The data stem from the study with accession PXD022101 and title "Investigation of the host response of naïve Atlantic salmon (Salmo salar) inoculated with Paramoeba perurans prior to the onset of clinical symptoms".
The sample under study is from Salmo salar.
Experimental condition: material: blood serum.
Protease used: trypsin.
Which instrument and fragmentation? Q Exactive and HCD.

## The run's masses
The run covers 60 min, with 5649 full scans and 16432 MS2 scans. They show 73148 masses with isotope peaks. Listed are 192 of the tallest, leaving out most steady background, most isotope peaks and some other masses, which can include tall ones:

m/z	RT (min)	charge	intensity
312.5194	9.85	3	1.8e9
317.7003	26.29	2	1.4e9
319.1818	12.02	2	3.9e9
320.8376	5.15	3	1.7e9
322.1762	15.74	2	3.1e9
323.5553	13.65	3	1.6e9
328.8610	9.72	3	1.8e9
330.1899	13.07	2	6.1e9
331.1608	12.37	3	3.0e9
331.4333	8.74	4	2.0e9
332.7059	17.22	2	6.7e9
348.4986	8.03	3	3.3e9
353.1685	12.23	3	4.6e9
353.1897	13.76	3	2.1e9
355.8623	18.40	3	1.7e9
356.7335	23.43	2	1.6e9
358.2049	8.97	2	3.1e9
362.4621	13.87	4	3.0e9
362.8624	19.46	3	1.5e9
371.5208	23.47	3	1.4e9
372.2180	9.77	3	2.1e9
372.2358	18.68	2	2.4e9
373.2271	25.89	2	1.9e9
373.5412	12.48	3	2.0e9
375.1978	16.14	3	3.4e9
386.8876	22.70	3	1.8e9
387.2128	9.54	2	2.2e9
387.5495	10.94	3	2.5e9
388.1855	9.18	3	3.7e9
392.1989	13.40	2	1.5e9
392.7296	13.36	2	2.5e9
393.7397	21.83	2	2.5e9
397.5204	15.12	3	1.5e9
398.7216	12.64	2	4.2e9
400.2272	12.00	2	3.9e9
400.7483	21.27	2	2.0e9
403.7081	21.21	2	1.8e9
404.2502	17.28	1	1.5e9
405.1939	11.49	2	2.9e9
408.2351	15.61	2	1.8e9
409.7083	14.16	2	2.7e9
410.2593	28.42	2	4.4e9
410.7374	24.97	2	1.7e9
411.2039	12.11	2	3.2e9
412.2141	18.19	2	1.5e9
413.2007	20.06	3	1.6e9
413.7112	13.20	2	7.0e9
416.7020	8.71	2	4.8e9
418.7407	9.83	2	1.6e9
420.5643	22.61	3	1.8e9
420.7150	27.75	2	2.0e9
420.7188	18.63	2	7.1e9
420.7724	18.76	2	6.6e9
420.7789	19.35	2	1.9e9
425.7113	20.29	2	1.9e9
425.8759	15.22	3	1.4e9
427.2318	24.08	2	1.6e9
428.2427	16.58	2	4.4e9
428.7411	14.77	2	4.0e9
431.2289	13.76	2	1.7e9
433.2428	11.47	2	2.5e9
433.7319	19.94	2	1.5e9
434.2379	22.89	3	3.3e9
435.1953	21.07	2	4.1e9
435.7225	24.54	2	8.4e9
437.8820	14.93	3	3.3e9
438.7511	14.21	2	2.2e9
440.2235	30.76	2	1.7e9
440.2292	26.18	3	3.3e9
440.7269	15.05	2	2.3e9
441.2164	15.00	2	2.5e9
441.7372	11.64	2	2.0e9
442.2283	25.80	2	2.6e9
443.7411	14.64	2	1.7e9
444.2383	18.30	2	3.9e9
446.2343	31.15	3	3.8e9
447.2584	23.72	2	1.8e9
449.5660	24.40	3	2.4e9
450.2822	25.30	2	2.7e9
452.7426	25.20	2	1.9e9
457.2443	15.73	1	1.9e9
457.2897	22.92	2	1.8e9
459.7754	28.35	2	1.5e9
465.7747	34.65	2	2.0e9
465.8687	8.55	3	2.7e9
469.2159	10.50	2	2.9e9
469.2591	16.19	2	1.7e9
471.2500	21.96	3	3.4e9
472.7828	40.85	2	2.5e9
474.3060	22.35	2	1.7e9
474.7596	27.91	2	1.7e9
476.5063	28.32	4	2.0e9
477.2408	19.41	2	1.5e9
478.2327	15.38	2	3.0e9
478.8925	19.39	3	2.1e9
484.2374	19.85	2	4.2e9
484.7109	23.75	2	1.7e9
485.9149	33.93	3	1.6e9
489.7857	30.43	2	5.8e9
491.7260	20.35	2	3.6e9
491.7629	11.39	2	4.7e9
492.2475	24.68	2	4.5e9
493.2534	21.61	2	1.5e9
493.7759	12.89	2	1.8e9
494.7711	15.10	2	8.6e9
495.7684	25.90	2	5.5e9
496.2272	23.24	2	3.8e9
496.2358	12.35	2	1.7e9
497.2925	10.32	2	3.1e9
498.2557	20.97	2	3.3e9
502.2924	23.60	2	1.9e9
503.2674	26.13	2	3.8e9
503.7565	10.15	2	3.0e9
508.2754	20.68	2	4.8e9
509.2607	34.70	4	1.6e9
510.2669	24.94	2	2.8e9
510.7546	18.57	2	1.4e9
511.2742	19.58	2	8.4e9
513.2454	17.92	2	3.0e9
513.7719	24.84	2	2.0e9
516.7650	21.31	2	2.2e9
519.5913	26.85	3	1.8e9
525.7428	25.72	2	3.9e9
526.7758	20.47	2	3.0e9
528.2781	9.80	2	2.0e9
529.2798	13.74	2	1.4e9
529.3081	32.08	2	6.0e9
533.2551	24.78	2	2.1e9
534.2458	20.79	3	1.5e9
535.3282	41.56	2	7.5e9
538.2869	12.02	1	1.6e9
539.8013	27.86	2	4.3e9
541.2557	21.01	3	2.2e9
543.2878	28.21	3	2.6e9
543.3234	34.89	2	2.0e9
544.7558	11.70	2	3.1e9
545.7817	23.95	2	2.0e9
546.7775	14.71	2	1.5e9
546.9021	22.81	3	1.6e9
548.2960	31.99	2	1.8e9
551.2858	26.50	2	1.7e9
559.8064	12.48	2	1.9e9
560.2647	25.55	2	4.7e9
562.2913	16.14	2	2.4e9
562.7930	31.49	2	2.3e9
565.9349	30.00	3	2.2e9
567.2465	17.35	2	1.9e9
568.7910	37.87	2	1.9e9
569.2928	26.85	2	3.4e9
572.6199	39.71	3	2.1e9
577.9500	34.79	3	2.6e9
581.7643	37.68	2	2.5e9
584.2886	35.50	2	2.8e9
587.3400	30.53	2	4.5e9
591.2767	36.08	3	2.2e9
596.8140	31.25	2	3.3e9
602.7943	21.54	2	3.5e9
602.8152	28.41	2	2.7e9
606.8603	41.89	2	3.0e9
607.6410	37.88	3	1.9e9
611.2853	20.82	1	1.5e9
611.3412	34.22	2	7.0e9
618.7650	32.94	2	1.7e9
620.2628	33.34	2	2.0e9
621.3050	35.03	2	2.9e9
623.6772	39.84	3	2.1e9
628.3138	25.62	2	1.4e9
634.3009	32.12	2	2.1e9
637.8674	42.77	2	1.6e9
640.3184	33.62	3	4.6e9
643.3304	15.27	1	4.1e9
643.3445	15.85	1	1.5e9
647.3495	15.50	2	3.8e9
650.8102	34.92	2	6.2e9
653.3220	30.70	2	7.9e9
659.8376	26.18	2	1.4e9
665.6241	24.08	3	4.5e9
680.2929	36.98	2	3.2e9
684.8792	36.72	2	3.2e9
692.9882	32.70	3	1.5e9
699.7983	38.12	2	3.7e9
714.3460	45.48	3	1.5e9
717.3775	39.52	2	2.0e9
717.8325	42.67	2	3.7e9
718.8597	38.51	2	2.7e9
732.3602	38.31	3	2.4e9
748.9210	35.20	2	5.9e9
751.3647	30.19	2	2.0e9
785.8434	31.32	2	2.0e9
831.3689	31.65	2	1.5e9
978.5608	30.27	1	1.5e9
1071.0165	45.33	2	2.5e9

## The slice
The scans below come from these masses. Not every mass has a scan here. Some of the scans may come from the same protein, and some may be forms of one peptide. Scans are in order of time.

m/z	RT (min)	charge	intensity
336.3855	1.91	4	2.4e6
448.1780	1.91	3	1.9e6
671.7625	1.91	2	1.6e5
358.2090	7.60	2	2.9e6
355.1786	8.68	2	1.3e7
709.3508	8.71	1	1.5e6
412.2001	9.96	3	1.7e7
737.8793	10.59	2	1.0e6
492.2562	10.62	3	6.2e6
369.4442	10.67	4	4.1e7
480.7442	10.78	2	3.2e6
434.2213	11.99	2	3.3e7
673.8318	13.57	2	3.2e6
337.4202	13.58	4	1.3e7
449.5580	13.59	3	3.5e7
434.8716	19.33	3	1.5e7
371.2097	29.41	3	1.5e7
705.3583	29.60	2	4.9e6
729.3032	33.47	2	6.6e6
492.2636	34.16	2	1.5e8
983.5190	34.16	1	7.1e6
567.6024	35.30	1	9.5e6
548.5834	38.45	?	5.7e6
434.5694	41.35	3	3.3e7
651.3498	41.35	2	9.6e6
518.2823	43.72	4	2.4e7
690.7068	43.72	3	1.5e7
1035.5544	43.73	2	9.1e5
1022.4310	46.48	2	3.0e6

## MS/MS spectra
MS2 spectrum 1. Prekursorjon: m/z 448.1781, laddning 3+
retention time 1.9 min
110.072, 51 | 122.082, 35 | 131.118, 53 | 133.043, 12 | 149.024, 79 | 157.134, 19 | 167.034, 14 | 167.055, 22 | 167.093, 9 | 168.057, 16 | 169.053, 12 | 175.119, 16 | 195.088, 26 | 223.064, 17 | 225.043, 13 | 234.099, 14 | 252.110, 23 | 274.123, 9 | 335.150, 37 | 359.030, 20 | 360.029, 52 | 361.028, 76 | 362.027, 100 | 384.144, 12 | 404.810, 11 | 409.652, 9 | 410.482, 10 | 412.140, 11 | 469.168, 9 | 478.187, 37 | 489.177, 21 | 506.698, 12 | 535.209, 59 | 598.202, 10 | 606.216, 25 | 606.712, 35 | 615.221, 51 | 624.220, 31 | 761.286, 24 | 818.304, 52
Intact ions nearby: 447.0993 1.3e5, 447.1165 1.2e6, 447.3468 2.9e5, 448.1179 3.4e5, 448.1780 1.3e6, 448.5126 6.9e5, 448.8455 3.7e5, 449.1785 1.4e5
Interpreted peaks: 110.072 immonium H, 133.043 immonium C(cam), 175.119 y1, 252.110 int GGH, 274.123 b2, 335.150 y2, 409.652 y6++, 410.482 y10+++, 412.140 int C(cam)GGH, 478.187 y7++, 506.698 y8++, 535.209 y9++, 606.216 y4-H2O, 606.712 y10-NH3++, 615.221 y10++, 624.220 y4, 761.286 y5, 818.304 y6
Rank 1: LC(cam)GGHGHC(cam)EC(cam)R
Probability: 99%
Alternatives: n/a

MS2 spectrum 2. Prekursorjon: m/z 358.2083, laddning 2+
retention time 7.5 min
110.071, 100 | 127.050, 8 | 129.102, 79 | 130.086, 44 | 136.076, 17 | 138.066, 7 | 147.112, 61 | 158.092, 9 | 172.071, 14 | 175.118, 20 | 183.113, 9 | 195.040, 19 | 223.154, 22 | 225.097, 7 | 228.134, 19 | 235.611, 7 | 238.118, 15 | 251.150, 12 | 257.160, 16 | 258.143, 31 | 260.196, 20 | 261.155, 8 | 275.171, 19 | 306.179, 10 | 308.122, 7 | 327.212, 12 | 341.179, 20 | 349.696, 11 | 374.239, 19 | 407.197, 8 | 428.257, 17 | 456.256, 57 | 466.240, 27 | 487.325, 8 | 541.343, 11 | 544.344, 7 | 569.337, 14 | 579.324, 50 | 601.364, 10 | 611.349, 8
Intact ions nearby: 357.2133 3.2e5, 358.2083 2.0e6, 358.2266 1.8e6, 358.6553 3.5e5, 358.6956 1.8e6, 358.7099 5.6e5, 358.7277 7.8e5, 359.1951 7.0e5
Interpreted peaks: 129.102 y1-H2O, 130.086 y1-NH3, 147.112 y1, 172.071 b2, 228.134 int GGL, 257.160 y2-H2O, 258.143 y2-NH3, 275.171 y2, 349.696 parent-NH3++, 374.239 y3, 487.325 y4, 544.344 y5, 601.364 y6
Rank 1: NGGLVQK
Probability: 99%
Alternatives: n/a

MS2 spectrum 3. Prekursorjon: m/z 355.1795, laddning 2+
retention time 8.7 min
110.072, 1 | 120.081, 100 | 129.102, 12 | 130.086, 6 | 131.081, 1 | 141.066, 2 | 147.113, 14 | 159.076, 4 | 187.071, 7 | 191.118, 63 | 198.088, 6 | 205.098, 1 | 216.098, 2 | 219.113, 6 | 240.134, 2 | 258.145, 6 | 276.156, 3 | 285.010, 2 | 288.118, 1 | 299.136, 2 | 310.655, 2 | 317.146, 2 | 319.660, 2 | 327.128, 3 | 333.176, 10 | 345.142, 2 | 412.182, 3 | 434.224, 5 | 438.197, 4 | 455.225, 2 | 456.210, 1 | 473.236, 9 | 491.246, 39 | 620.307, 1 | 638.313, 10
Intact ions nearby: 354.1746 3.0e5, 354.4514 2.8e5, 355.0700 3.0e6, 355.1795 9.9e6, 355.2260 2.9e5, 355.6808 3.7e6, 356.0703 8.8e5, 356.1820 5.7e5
Interpreted peaks: 120.081 immonium F, 129.102 y1-H2O, 130.086 y1-NH3, 131.081 int GT-CO, 141.066 int GT-H2O, 147.113 y1, 159.076 int GT, 187.071 int GE, 191.118 a2, 198.088 int GTG-H2O, 205.098 int FG, 216.098 int GTG, 219.113 b2, 258.145 y2-H2O, 276.156 y2, 288.118 int TGE, 310.655 y6-H2O++, 319.660 y6++, 333.176 y3, 345.142 int GTGE, 434.224 y4, 473.236 y5-H2O, 491.246 y5, 620.307 y6-H2O, 638.313 y6
Rank 1: AFGTGEK
Probability: 99%
Alternatives: n/a

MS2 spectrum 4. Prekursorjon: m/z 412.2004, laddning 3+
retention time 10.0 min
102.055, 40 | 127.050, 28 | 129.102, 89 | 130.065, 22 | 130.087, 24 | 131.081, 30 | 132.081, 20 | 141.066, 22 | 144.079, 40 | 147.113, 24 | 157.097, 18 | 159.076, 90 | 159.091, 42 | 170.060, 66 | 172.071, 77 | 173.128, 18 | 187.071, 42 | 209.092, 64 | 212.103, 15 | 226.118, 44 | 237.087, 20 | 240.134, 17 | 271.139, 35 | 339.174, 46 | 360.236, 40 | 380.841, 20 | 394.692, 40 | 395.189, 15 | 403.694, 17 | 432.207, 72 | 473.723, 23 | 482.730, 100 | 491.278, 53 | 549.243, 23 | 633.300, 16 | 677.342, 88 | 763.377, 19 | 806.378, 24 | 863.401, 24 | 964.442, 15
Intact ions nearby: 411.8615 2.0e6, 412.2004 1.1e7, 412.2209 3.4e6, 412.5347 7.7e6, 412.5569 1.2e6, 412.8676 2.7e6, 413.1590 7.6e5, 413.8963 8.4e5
Interpreted peaks: 102.055 immonium E, 129.102 y1-H2O, 130.087 y1-NH3, 131.081 int TG-CO, 141.066 int TG-H2O, 144.079 a2, 147.113 y1, 157.097 int GV, 159.076 int TG, 172.071 b2, 187.071 int GE, 271.139 b3, 339.174 y6++, 360.236 y3, 394.692 y7-H2O++, 403.694 y7++, 432.207 y8++, 473.723 y9-H2O++, 482.730 y9++, 491.278 y4, 677.342 y6, 806.378 y7, 863.401 y8, 964.442 y9
Rank 1: NGVTGEGEMGRK
Probability: 99%
Alternatives: n/a

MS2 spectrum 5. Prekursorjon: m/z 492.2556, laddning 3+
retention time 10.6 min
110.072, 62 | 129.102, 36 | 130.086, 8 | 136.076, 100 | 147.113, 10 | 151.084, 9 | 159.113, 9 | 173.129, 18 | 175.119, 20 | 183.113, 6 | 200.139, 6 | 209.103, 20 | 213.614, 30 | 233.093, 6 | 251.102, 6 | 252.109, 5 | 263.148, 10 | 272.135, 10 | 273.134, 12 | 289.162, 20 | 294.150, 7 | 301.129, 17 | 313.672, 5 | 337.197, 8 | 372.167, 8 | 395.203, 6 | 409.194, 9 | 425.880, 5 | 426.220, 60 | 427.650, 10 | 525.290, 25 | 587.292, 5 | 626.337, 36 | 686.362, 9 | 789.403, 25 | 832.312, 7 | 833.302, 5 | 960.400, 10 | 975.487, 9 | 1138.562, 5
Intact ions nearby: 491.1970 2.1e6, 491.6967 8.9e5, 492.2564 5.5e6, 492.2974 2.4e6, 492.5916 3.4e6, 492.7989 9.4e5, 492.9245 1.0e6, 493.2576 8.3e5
Interpreted peaks: 110.072 immonium H, 136.076 immonium Y, 175.119 y1, 183.113 b2-NH3, 200.139 b2, 209.103 int AH, 213.614 y3++, 233.093 int YS-H2O, 251.102 int YS, 252.109 int HN, 263.148 y4++, 272.135 y2-NH3, 273.134 int HY-CO, 289.162 y2, 294.150 b5++, 301.129 int HY, 313.672 y5++, 337.197 b3, 372.167 int AHY, 395.203 y6++, 409.194 y3-NH3, 425.880 y10+++, 426.220 y3, 525.290 y4, 587.292 b5, 626.337 y5, 686.362 b6, 789.403 y6, 1138.562 y9
Rank 1: KAHYSVYTVHNR
Probability: 99%
Alternatives: n/a

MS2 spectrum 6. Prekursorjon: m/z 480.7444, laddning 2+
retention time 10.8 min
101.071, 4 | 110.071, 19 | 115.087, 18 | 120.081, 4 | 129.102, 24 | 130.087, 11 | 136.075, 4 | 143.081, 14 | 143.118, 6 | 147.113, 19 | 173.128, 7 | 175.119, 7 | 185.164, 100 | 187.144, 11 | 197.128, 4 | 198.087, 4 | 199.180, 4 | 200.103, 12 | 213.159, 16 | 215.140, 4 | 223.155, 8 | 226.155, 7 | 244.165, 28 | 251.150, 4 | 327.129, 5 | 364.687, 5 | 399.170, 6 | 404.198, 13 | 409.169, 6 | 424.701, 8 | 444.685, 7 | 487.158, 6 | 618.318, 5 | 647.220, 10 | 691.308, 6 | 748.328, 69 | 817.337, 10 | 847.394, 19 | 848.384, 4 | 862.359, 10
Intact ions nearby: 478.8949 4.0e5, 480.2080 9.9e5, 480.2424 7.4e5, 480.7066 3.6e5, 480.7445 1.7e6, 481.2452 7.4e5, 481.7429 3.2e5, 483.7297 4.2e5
Interpreted peaks: 129.102 y1-H2O, 130.087 y1-NH3, 147.113 y1, 185.164 a2, 213.159 b2, 226.155 y2-H2O, 244.165 y2, 404.198 y3, 691.308 y6, 748.328 y7, 847.394 y8
Rank 1: IVGGTEC(cam)PK
Probability: 99%
Alternatives: n/a

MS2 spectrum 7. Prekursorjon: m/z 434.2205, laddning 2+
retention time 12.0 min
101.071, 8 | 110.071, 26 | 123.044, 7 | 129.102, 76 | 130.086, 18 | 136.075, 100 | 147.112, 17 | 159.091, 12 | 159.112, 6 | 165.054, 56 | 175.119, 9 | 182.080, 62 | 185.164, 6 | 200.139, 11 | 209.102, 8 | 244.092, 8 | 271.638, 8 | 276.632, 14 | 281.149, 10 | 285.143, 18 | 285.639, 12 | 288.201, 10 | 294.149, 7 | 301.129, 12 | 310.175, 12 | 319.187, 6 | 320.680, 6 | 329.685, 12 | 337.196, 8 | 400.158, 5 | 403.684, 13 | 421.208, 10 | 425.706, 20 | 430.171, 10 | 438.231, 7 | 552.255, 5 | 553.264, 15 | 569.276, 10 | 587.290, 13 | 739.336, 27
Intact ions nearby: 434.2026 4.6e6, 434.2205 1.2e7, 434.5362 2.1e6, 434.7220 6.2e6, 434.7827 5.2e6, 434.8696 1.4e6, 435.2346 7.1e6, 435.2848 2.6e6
Relative to scan 5, this peptide measures about 607.32 Da lighter. Recurring here: scan 5's b2, b3, b5 and b5++. Shifted by that mass: scan 5's y6 to 182.080 (y1 here).
Interpreted peaks: 110.071 immonium H, 136.075 immonium Y, 182.080 y1, 200.139 b2, 209.102 int AH, 281.149 y2, 285.143 b5-H2O++, 285.639 b5-NH3++, 294.149 b5++, 301.129 int HY, 319.187 b3-H2O, 337.196 b3, 425.706 parent-NH3++, 569.276 b5-H2O, 587.290 b5, 739.336 y6
Rank 1: KAHYSVY
Probability: 98%
Alternatives: n/a

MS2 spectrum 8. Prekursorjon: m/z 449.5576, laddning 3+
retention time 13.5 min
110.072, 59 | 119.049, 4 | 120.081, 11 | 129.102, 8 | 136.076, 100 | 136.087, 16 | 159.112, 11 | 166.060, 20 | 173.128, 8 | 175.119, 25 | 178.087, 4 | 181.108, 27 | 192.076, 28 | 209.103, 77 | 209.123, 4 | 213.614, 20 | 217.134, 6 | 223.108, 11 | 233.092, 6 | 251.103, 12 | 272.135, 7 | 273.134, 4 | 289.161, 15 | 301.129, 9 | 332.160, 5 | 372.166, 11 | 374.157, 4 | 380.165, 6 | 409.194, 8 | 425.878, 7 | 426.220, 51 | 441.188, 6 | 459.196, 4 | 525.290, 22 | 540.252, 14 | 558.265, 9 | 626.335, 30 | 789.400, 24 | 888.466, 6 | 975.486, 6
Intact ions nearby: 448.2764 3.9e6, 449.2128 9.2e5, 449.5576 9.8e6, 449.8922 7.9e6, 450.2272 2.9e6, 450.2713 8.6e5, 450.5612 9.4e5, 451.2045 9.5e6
Relative to scan 5, the neutral mass is about 128.09 Da lighter. Recurring here: scan 5's y1, y2, y3, y3++, y4, y5, y6 and y10+++. Moved by the same mass: that scan's b3 to 209.103 (b2 here), b5 to 459.196 (b4 here), b6 to 558.265 (b5 here).
Interpreted peaks: 110.072 immonium H, 136.076 immonium Y, 175.119 y1, 181.108 a2, 209.103 b2, 213.614 y3++, 223.108 int YS-CO, 233.092 int YS-H2O, 251.103 int YS, 272.135 y2-NH3, 273.134 int HY-CO, 289.161 y2, 301.129 int HY, 372.166 b3, 409.194 y3-NH3, 425.878 y10+++, 426.220 y3, 441.188 b4-H2O, 459.196 b4, 525.290 y4, 540.252 b5-H2O, 558.265 b5, 626.335 y5, 789.400 y6, 888.466 y7
Rank 1: AHYSVYTVHNR
Probability: 99%
Alternatives: n/a

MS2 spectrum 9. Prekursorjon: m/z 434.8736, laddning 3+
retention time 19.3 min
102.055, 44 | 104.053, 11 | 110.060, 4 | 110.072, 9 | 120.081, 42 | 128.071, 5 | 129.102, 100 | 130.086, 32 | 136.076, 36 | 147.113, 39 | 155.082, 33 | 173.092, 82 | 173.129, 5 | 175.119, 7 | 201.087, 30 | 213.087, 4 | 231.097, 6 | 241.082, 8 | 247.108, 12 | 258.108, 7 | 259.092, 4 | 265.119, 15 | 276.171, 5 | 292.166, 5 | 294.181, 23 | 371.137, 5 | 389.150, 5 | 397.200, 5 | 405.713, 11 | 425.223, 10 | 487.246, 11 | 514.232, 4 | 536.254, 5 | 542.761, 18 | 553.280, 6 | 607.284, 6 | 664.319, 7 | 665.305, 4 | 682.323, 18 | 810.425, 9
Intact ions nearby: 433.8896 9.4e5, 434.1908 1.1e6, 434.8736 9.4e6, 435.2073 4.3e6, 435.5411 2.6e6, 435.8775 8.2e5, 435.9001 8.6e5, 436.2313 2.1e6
Interpreted peaks: no ion series assigned
Rank 1: none found

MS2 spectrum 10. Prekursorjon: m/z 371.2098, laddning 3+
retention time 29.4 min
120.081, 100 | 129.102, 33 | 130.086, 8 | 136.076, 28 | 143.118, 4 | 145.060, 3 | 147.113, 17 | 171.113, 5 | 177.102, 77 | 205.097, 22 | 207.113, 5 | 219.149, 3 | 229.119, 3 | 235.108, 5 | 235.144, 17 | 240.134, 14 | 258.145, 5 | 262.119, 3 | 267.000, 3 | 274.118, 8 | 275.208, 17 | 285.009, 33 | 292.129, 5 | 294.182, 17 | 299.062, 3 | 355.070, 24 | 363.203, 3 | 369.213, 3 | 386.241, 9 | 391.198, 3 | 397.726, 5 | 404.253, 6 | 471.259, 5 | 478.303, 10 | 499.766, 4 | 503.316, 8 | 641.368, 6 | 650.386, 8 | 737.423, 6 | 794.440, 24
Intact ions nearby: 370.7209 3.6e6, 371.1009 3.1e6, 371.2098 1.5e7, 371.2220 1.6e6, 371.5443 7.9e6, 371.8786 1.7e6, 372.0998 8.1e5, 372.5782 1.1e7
Interpreted peaks: 120.081 immonium F, 129.102 y1-H2O, 130.086 y1-NH3, 143.118 a2, 145.060 int GS, 147.113 y1, 171.113 b2, 177.102 int GF-CO, 205.097 int GF, 207.113 int SF-CO, 229.119 int VE, 235.108 int SF, 240.134 int EK-H2O, 258.145 int EK, 262.119 int GFG, 274.118 int FGS-H2O, 275.208 y2, 292.129 int FGS, 369.213 y6++, 386.241 y3-H2O, 391.198 int GSFV, 397.726 y7++, 404.253 y3, 471.259 y8++, 499.766 y9++, 503.316 y4, 650.386 y5, 737.423 y6, 794.440 y7
Rank 1: IGFGSFVEKK
Probability: 99%
Alternatives: n/a

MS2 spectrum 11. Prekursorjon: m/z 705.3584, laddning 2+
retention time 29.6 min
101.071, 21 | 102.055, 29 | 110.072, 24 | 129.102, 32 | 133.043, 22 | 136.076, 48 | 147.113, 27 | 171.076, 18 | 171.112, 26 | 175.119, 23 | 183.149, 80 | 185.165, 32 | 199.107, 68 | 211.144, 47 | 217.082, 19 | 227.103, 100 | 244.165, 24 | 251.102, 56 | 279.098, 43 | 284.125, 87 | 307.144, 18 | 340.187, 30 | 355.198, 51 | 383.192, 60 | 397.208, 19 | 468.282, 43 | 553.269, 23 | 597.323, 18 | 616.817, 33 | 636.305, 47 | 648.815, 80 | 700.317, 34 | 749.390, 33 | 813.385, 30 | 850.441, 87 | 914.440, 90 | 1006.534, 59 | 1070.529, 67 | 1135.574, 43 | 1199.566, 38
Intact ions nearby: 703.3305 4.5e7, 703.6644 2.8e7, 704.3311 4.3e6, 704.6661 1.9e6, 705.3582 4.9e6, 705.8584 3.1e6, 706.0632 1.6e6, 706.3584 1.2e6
Interpreted peaks: 101.071 immonium Q, 102.055 immonium E, 136.076 immonium Y, 175.119 y1, 183.149 a2, 211.144 b2, 284.125 int PEG, 340.187 b3, 383.192 int PEGV, 397.208 b4, 553.269 y4, 597.323 b6, 616.817 y11-CH4SO++, 636.305 y5-CH4SO, 648.815 y11++, 749.390 y6-CH4SO, 813.385 y6, 850.441 y7-CH4SO, 914.440 y7, 1006.534 y9-CH4SO, 1070.529 y9, 1135.574 y10-CH4SO, 1199.566 y10
Rank 1: LPEGVTIM(ox)YQSR
Probability: 99%
Alternatives: n/a

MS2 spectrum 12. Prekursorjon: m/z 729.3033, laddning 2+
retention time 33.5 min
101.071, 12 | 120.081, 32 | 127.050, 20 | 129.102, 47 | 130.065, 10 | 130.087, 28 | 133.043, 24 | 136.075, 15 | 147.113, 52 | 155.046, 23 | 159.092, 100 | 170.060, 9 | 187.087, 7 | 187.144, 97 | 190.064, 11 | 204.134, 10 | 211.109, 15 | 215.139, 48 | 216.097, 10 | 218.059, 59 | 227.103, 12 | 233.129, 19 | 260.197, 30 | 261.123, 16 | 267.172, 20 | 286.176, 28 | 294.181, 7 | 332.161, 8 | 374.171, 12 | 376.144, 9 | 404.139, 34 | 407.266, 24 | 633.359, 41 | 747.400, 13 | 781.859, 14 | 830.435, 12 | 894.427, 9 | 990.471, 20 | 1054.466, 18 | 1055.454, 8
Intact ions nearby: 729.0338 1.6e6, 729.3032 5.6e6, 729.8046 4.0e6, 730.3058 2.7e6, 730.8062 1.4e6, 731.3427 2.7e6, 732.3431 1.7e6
Interpreted peaks: 120.081 immonium F, 129.102 y1-H2O, 130.087 y1-NH3, 133.043 a1, 147.113 y1, 159.092 immonium W, 190.064 a2, 218.059 b2, 227.103 int PE, 260.197 y2, 374.171 int PEF, 376.144 a3, 404.139 b3, 407.266 y3, 633.359 y5, 747.400 y6, 830.435 y7-CH4SO, 990.471 y8-CH4SO, 1054.466 y8
Rank 1: C(cam)GWC(cam)M(ox)NPEFLK
Probability: 99%
Alternatives: n/a

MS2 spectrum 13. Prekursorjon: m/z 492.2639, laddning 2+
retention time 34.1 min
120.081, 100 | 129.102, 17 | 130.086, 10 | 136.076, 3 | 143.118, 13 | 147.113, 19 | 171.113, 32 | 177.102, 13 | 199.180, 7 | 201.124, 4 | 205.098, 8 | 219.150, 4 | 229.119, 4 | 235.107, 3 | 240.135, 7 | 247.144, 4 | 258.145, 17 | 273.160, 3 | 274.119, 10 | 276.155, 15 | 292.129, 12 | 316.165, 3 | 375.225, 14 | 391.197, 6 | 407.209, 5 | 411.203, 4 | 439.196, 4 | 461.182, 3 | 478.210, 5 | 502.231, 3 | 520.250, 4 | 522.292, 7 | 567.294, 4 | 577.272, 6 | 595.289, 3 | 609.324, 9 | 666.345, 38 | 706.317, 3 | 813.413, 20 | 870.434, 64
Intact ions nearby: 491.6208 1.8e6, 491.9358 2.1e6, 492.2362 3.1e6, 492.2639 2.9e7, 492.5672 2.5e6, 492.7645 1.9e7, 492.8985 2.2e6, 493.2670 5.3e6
Compared with scan 10, this peptide measures about 128.09 Da lighter. The peaks in common include scan 10's b2 and y1. Shifted by that mass: scan 10's y3 to 276.155 (y2 here), y4 to 375.225 (y3 here), y5 to 522.292 (y4 here), y6 to 609.324 (y5 here), y7 to 666.345 (y6 here).
Interpreted peaks: 120.081 immonium F, 129.102 y1-H2O, 130.086 y1-NH3, 143.118 a2, 147.113 y1, 171.113 b2, 177.102 int GF-CO, 201.124 int VE-CO, 205.098 int GF, 219.150 int FV-CO, 229.119 int VE, 235.107 int SF, 247.144 int FV, 258.145 y2-H2O, 274.119 int FGS-H2O, 276.155 y2, 292.129 int FGS, 375.225 y3, 391.197 int GSFV, 407.209 y7++, 439.196 int FGSF, 522.292 y4, 609.324 y5, 666.345 y6, 813.413 y7, 870.434 y8
Rank 1: IGFGSFVEK
Probability: 99%
Alternatives: n/a

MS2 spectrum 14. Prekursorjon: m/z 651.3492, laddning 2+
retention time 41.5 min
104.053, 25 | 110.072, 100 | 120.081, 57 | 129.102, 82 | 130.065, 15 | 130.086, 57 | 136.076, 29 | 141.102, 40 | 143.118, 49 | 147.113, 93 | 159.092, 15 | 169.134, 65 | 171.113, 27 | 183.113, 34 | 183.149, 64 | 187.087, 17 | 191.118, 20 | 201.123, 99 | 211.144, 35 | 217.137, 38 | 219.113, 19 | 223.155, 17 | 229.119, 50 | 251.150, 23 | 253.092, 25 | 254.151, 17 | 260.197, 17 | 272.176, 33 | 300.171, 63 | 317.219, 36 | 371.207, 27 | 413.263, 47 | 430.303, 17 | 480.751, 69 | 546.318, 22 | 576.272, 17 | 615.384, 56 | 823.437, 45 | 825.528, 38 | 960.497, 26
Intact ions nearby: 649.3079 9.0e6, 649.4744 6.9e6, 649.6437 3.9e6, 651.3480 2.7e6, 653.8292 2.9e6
Interpreted peaks: 104.053 immonium M, 110.072 immonium H, 120.081 immonium F, 129.102 y1-H2O, 130.086 y1-NH3, 143.118 int LG-CO, 147.113 y1, 171.113 int LG, 201.123 a2, 223.155 int LH-CO, 229.119 b2, 251.150 int LH, 253.092 int HD, 260.197 y2, 317.219 y3, 430.303 y4, 480.751 y8++, 576.272 b5-H2O, 823.437 y7, 960.497 y8
Rank 1: EVLHDMFLGLK
Probability: 99%
Alternatives: n/a

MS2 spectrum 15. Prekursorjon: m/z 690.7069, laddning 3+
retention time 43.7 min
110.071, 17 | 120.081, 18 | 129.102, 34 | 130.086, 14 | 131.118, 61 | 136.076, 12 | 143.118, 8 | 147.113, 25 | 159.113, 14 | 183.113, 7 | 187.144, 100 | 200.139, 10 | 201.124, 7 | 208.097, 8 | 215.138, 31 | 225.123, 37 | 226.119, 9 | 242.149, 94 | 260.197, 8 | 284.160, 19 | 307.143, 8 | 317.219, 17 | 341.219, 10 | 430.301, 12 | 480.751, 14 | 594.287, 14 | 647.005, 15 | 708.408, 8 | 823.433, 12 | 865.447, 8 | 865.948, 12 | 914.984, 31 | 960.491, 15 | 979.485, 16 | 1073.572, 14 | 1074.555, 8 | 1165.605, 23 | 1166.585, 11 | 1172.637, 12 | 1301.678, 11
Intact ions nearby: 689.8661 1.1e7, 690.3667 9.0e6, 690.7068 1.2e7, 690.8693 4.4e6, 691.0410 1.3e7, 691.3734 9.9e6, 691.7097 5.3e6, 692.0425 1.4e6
Against scan 14, the neutral mass is about 768.42 Da heavier. Recurring here: that scan's y1, y2, y3, y4, y7, y8 and y8++.
Interpreted peaks: 110.071 immonium H, 120.081 immonium F, 129.102 y1-H2O, 130.086 y1-NH3, 147.113 y1, 159.113 y3++, 225.123 b2-NH3, 242.149 b2, 260.197 y2, 317.219 y3, 341.219 b3, 430.301 y4, 480.751 y8++, 708.408 y6, 823.433 y7, 865.447 y15++, 865.948 y15++ isotope, 914.984 y16++, 960.491 y8, 1073.572 y9, 1172.637 y10, 1301.678 y11
Rank 1: LQVADNKEVLHDMFLGLK
Probability: 99%
Alternatives: n/a

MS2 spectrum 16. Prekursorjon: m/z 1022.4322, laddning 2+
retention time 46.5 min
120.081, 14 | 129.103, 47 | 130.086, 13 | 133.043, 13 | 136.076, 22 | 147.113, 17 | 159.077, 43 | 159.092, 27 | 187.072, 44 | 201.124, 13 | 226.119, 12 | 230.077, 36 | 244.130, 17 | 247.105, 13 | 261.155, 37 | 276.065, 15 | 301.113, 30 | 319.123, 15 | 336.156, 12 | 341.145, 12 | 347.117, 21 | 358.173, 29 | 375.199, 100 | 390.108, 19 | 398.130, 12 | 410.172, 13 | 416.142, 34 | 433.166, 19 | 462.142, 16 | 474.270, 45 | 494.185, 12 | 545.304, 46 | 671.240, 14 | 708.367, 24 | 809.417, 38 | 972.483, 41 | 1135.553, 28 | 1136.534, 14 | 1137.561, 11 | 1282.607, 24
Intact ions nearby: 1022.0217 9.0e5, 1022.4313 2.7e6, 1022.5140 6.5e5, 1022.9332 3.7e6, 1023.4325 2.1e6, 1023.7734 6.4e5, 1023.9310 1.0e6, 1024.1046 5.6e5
Interpreted peaks: 120.081 immonium F, 129.103 y1-H2O, 130.086 y1-NH3, 133.043 immonium C(cam), 136.076 immonium Y, 147.113 y1, 159.077 a2, 159.092 immonium W, 187.072 b2, 230.077 int ND, 244.130 y2-NH3, 261.155 y2, 276.065 int DC(cam), 301.113 b3, 319.123 int C(cam)W-CO, 336.156 int TYA, 347.117 int C(cam)W, 358.173 y3-NH3, 375.199 y3, 390.108 int NDC(cam), 398.130 b4-H2O, 416.142 b4, 462.142 int DC(cam)W, 474.270 y4, 494.185 int C(cam)WF, 545.304 y5, 708.367 y6, 809.417 y7, 972.483 y8, 1135.553 y9, 1282.607 y10
Rank 1: DANDC(cam)WFYYTYAVNNK
Probability: 99%
Alternatives: n/a

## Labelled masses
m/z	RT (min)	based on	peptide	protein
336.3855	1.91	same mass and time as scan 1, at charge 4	LC(cam)GGHGHC(cam)EC(cam)R	ITB1
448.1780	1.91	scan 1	LC(cam)GGHGHC(cam)EC(cam)R	ITB1
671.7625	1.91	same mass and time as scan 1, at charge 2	LC(cam)GGHGHC(cam)EC(cam)R	ITB1
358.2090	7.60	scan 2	NGGLVQK	Proteoglycan 4 isoform X1 (A0A1S3PA95)
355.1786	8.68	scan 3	AFGTGEK	ITB1
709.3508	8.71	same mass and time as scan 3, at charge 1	AFGTGEK	ITB1
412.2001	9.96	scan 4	NGVTGEGEMGRK	ITB1
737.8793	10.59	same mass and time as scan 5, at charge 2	KAHYSVYTVHNR	Proteoglycan 4 isoform X1 (A0A1S3PA95)
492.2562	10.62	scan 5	KAHYSVYTVHNR	Proteoglycan 4 isoform X1 (A0A1S3PA95)
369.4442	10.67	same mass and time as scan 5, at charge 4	KAHYSVYTVHNR	Proteoglycan 4 isoform X1 (A0A1S3PA95)
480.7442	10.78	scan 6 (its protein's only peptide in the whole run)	IVGGTEC(cam)PK	Coagulation factor VII (A0A1S3MXD2) (rests on one peptide)
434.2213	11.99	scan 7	KAHYSVY	Proteoglycan 4 isoform X1 (A0A1S3PA95)
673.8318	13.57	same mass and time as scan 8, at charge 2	AHYSVYTVHNR	Proteoglycan 4 isoform X1 (A0A1S3PA95)
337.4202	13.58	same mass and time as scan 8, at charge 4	AHYSVYTVHNR	Proteoglycan 4 isoform X1 (A0A1S3PA95)
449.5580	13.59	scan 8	AHYSVYTVHNR	Proteoglycan 4 isoform X1 (A0A1S3PA95)
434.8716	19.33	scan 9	unknown	-
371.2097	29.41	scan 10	IGFGSFVEKK	ITB1
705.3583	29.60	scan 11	LPEGVTIM(ox)YQSR	ITB1
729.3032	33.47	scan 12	C(cam)GWC(cam)M(ox)NPEFLK	ITB1
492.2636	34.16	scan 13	IGFGSFVEK	ITB1
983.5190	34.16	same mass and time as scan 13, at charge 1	IGFGSFVEK	ITB1
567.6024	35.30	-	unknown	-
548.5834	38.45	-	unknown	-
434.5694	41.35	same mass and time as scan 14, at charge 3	EVLHDMFLGLK	apobb.1
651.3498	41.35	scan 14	EVLHDMFLGLK	apobb.1
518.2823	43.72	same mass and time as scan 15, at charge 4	LQVADNKEVLHDMFLGLK	apobb.1
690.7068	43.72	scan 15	LQVADNKEVLHDMFLGLK	apobb.1
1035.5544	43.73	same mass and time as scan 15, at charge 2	LQVADNKEVLHDMFLGLK	apobb.1
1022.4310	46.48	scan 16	DANDC(cam)WFYYTYAVNNK	ITB1

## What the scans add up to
- Scans 1, 3, 4, 10, 11, 12, 13 and 16: 8 peptides of Integrin beta (ITB1, C0HBK5). These scans cover residues 57-67, 193-202, 389-400, 403-414, 568-578, 652-658 and 696-711 of its 767 residues.
- Scans 2, 5, 7 and 8: 4 peptides of Proteoglycan 4 isoform X1 (LOC106584136, A0A1S3PA95). These scans cover residues 632-638 and 652-663 of its 756 residues.
- Scans 14 and 15: 2 peptides of Apolipoprotein B-100 isoform X1 (apobb.1, A0A1S3M8X5). These scans cover residues 3504-3521 of its 3630 residues.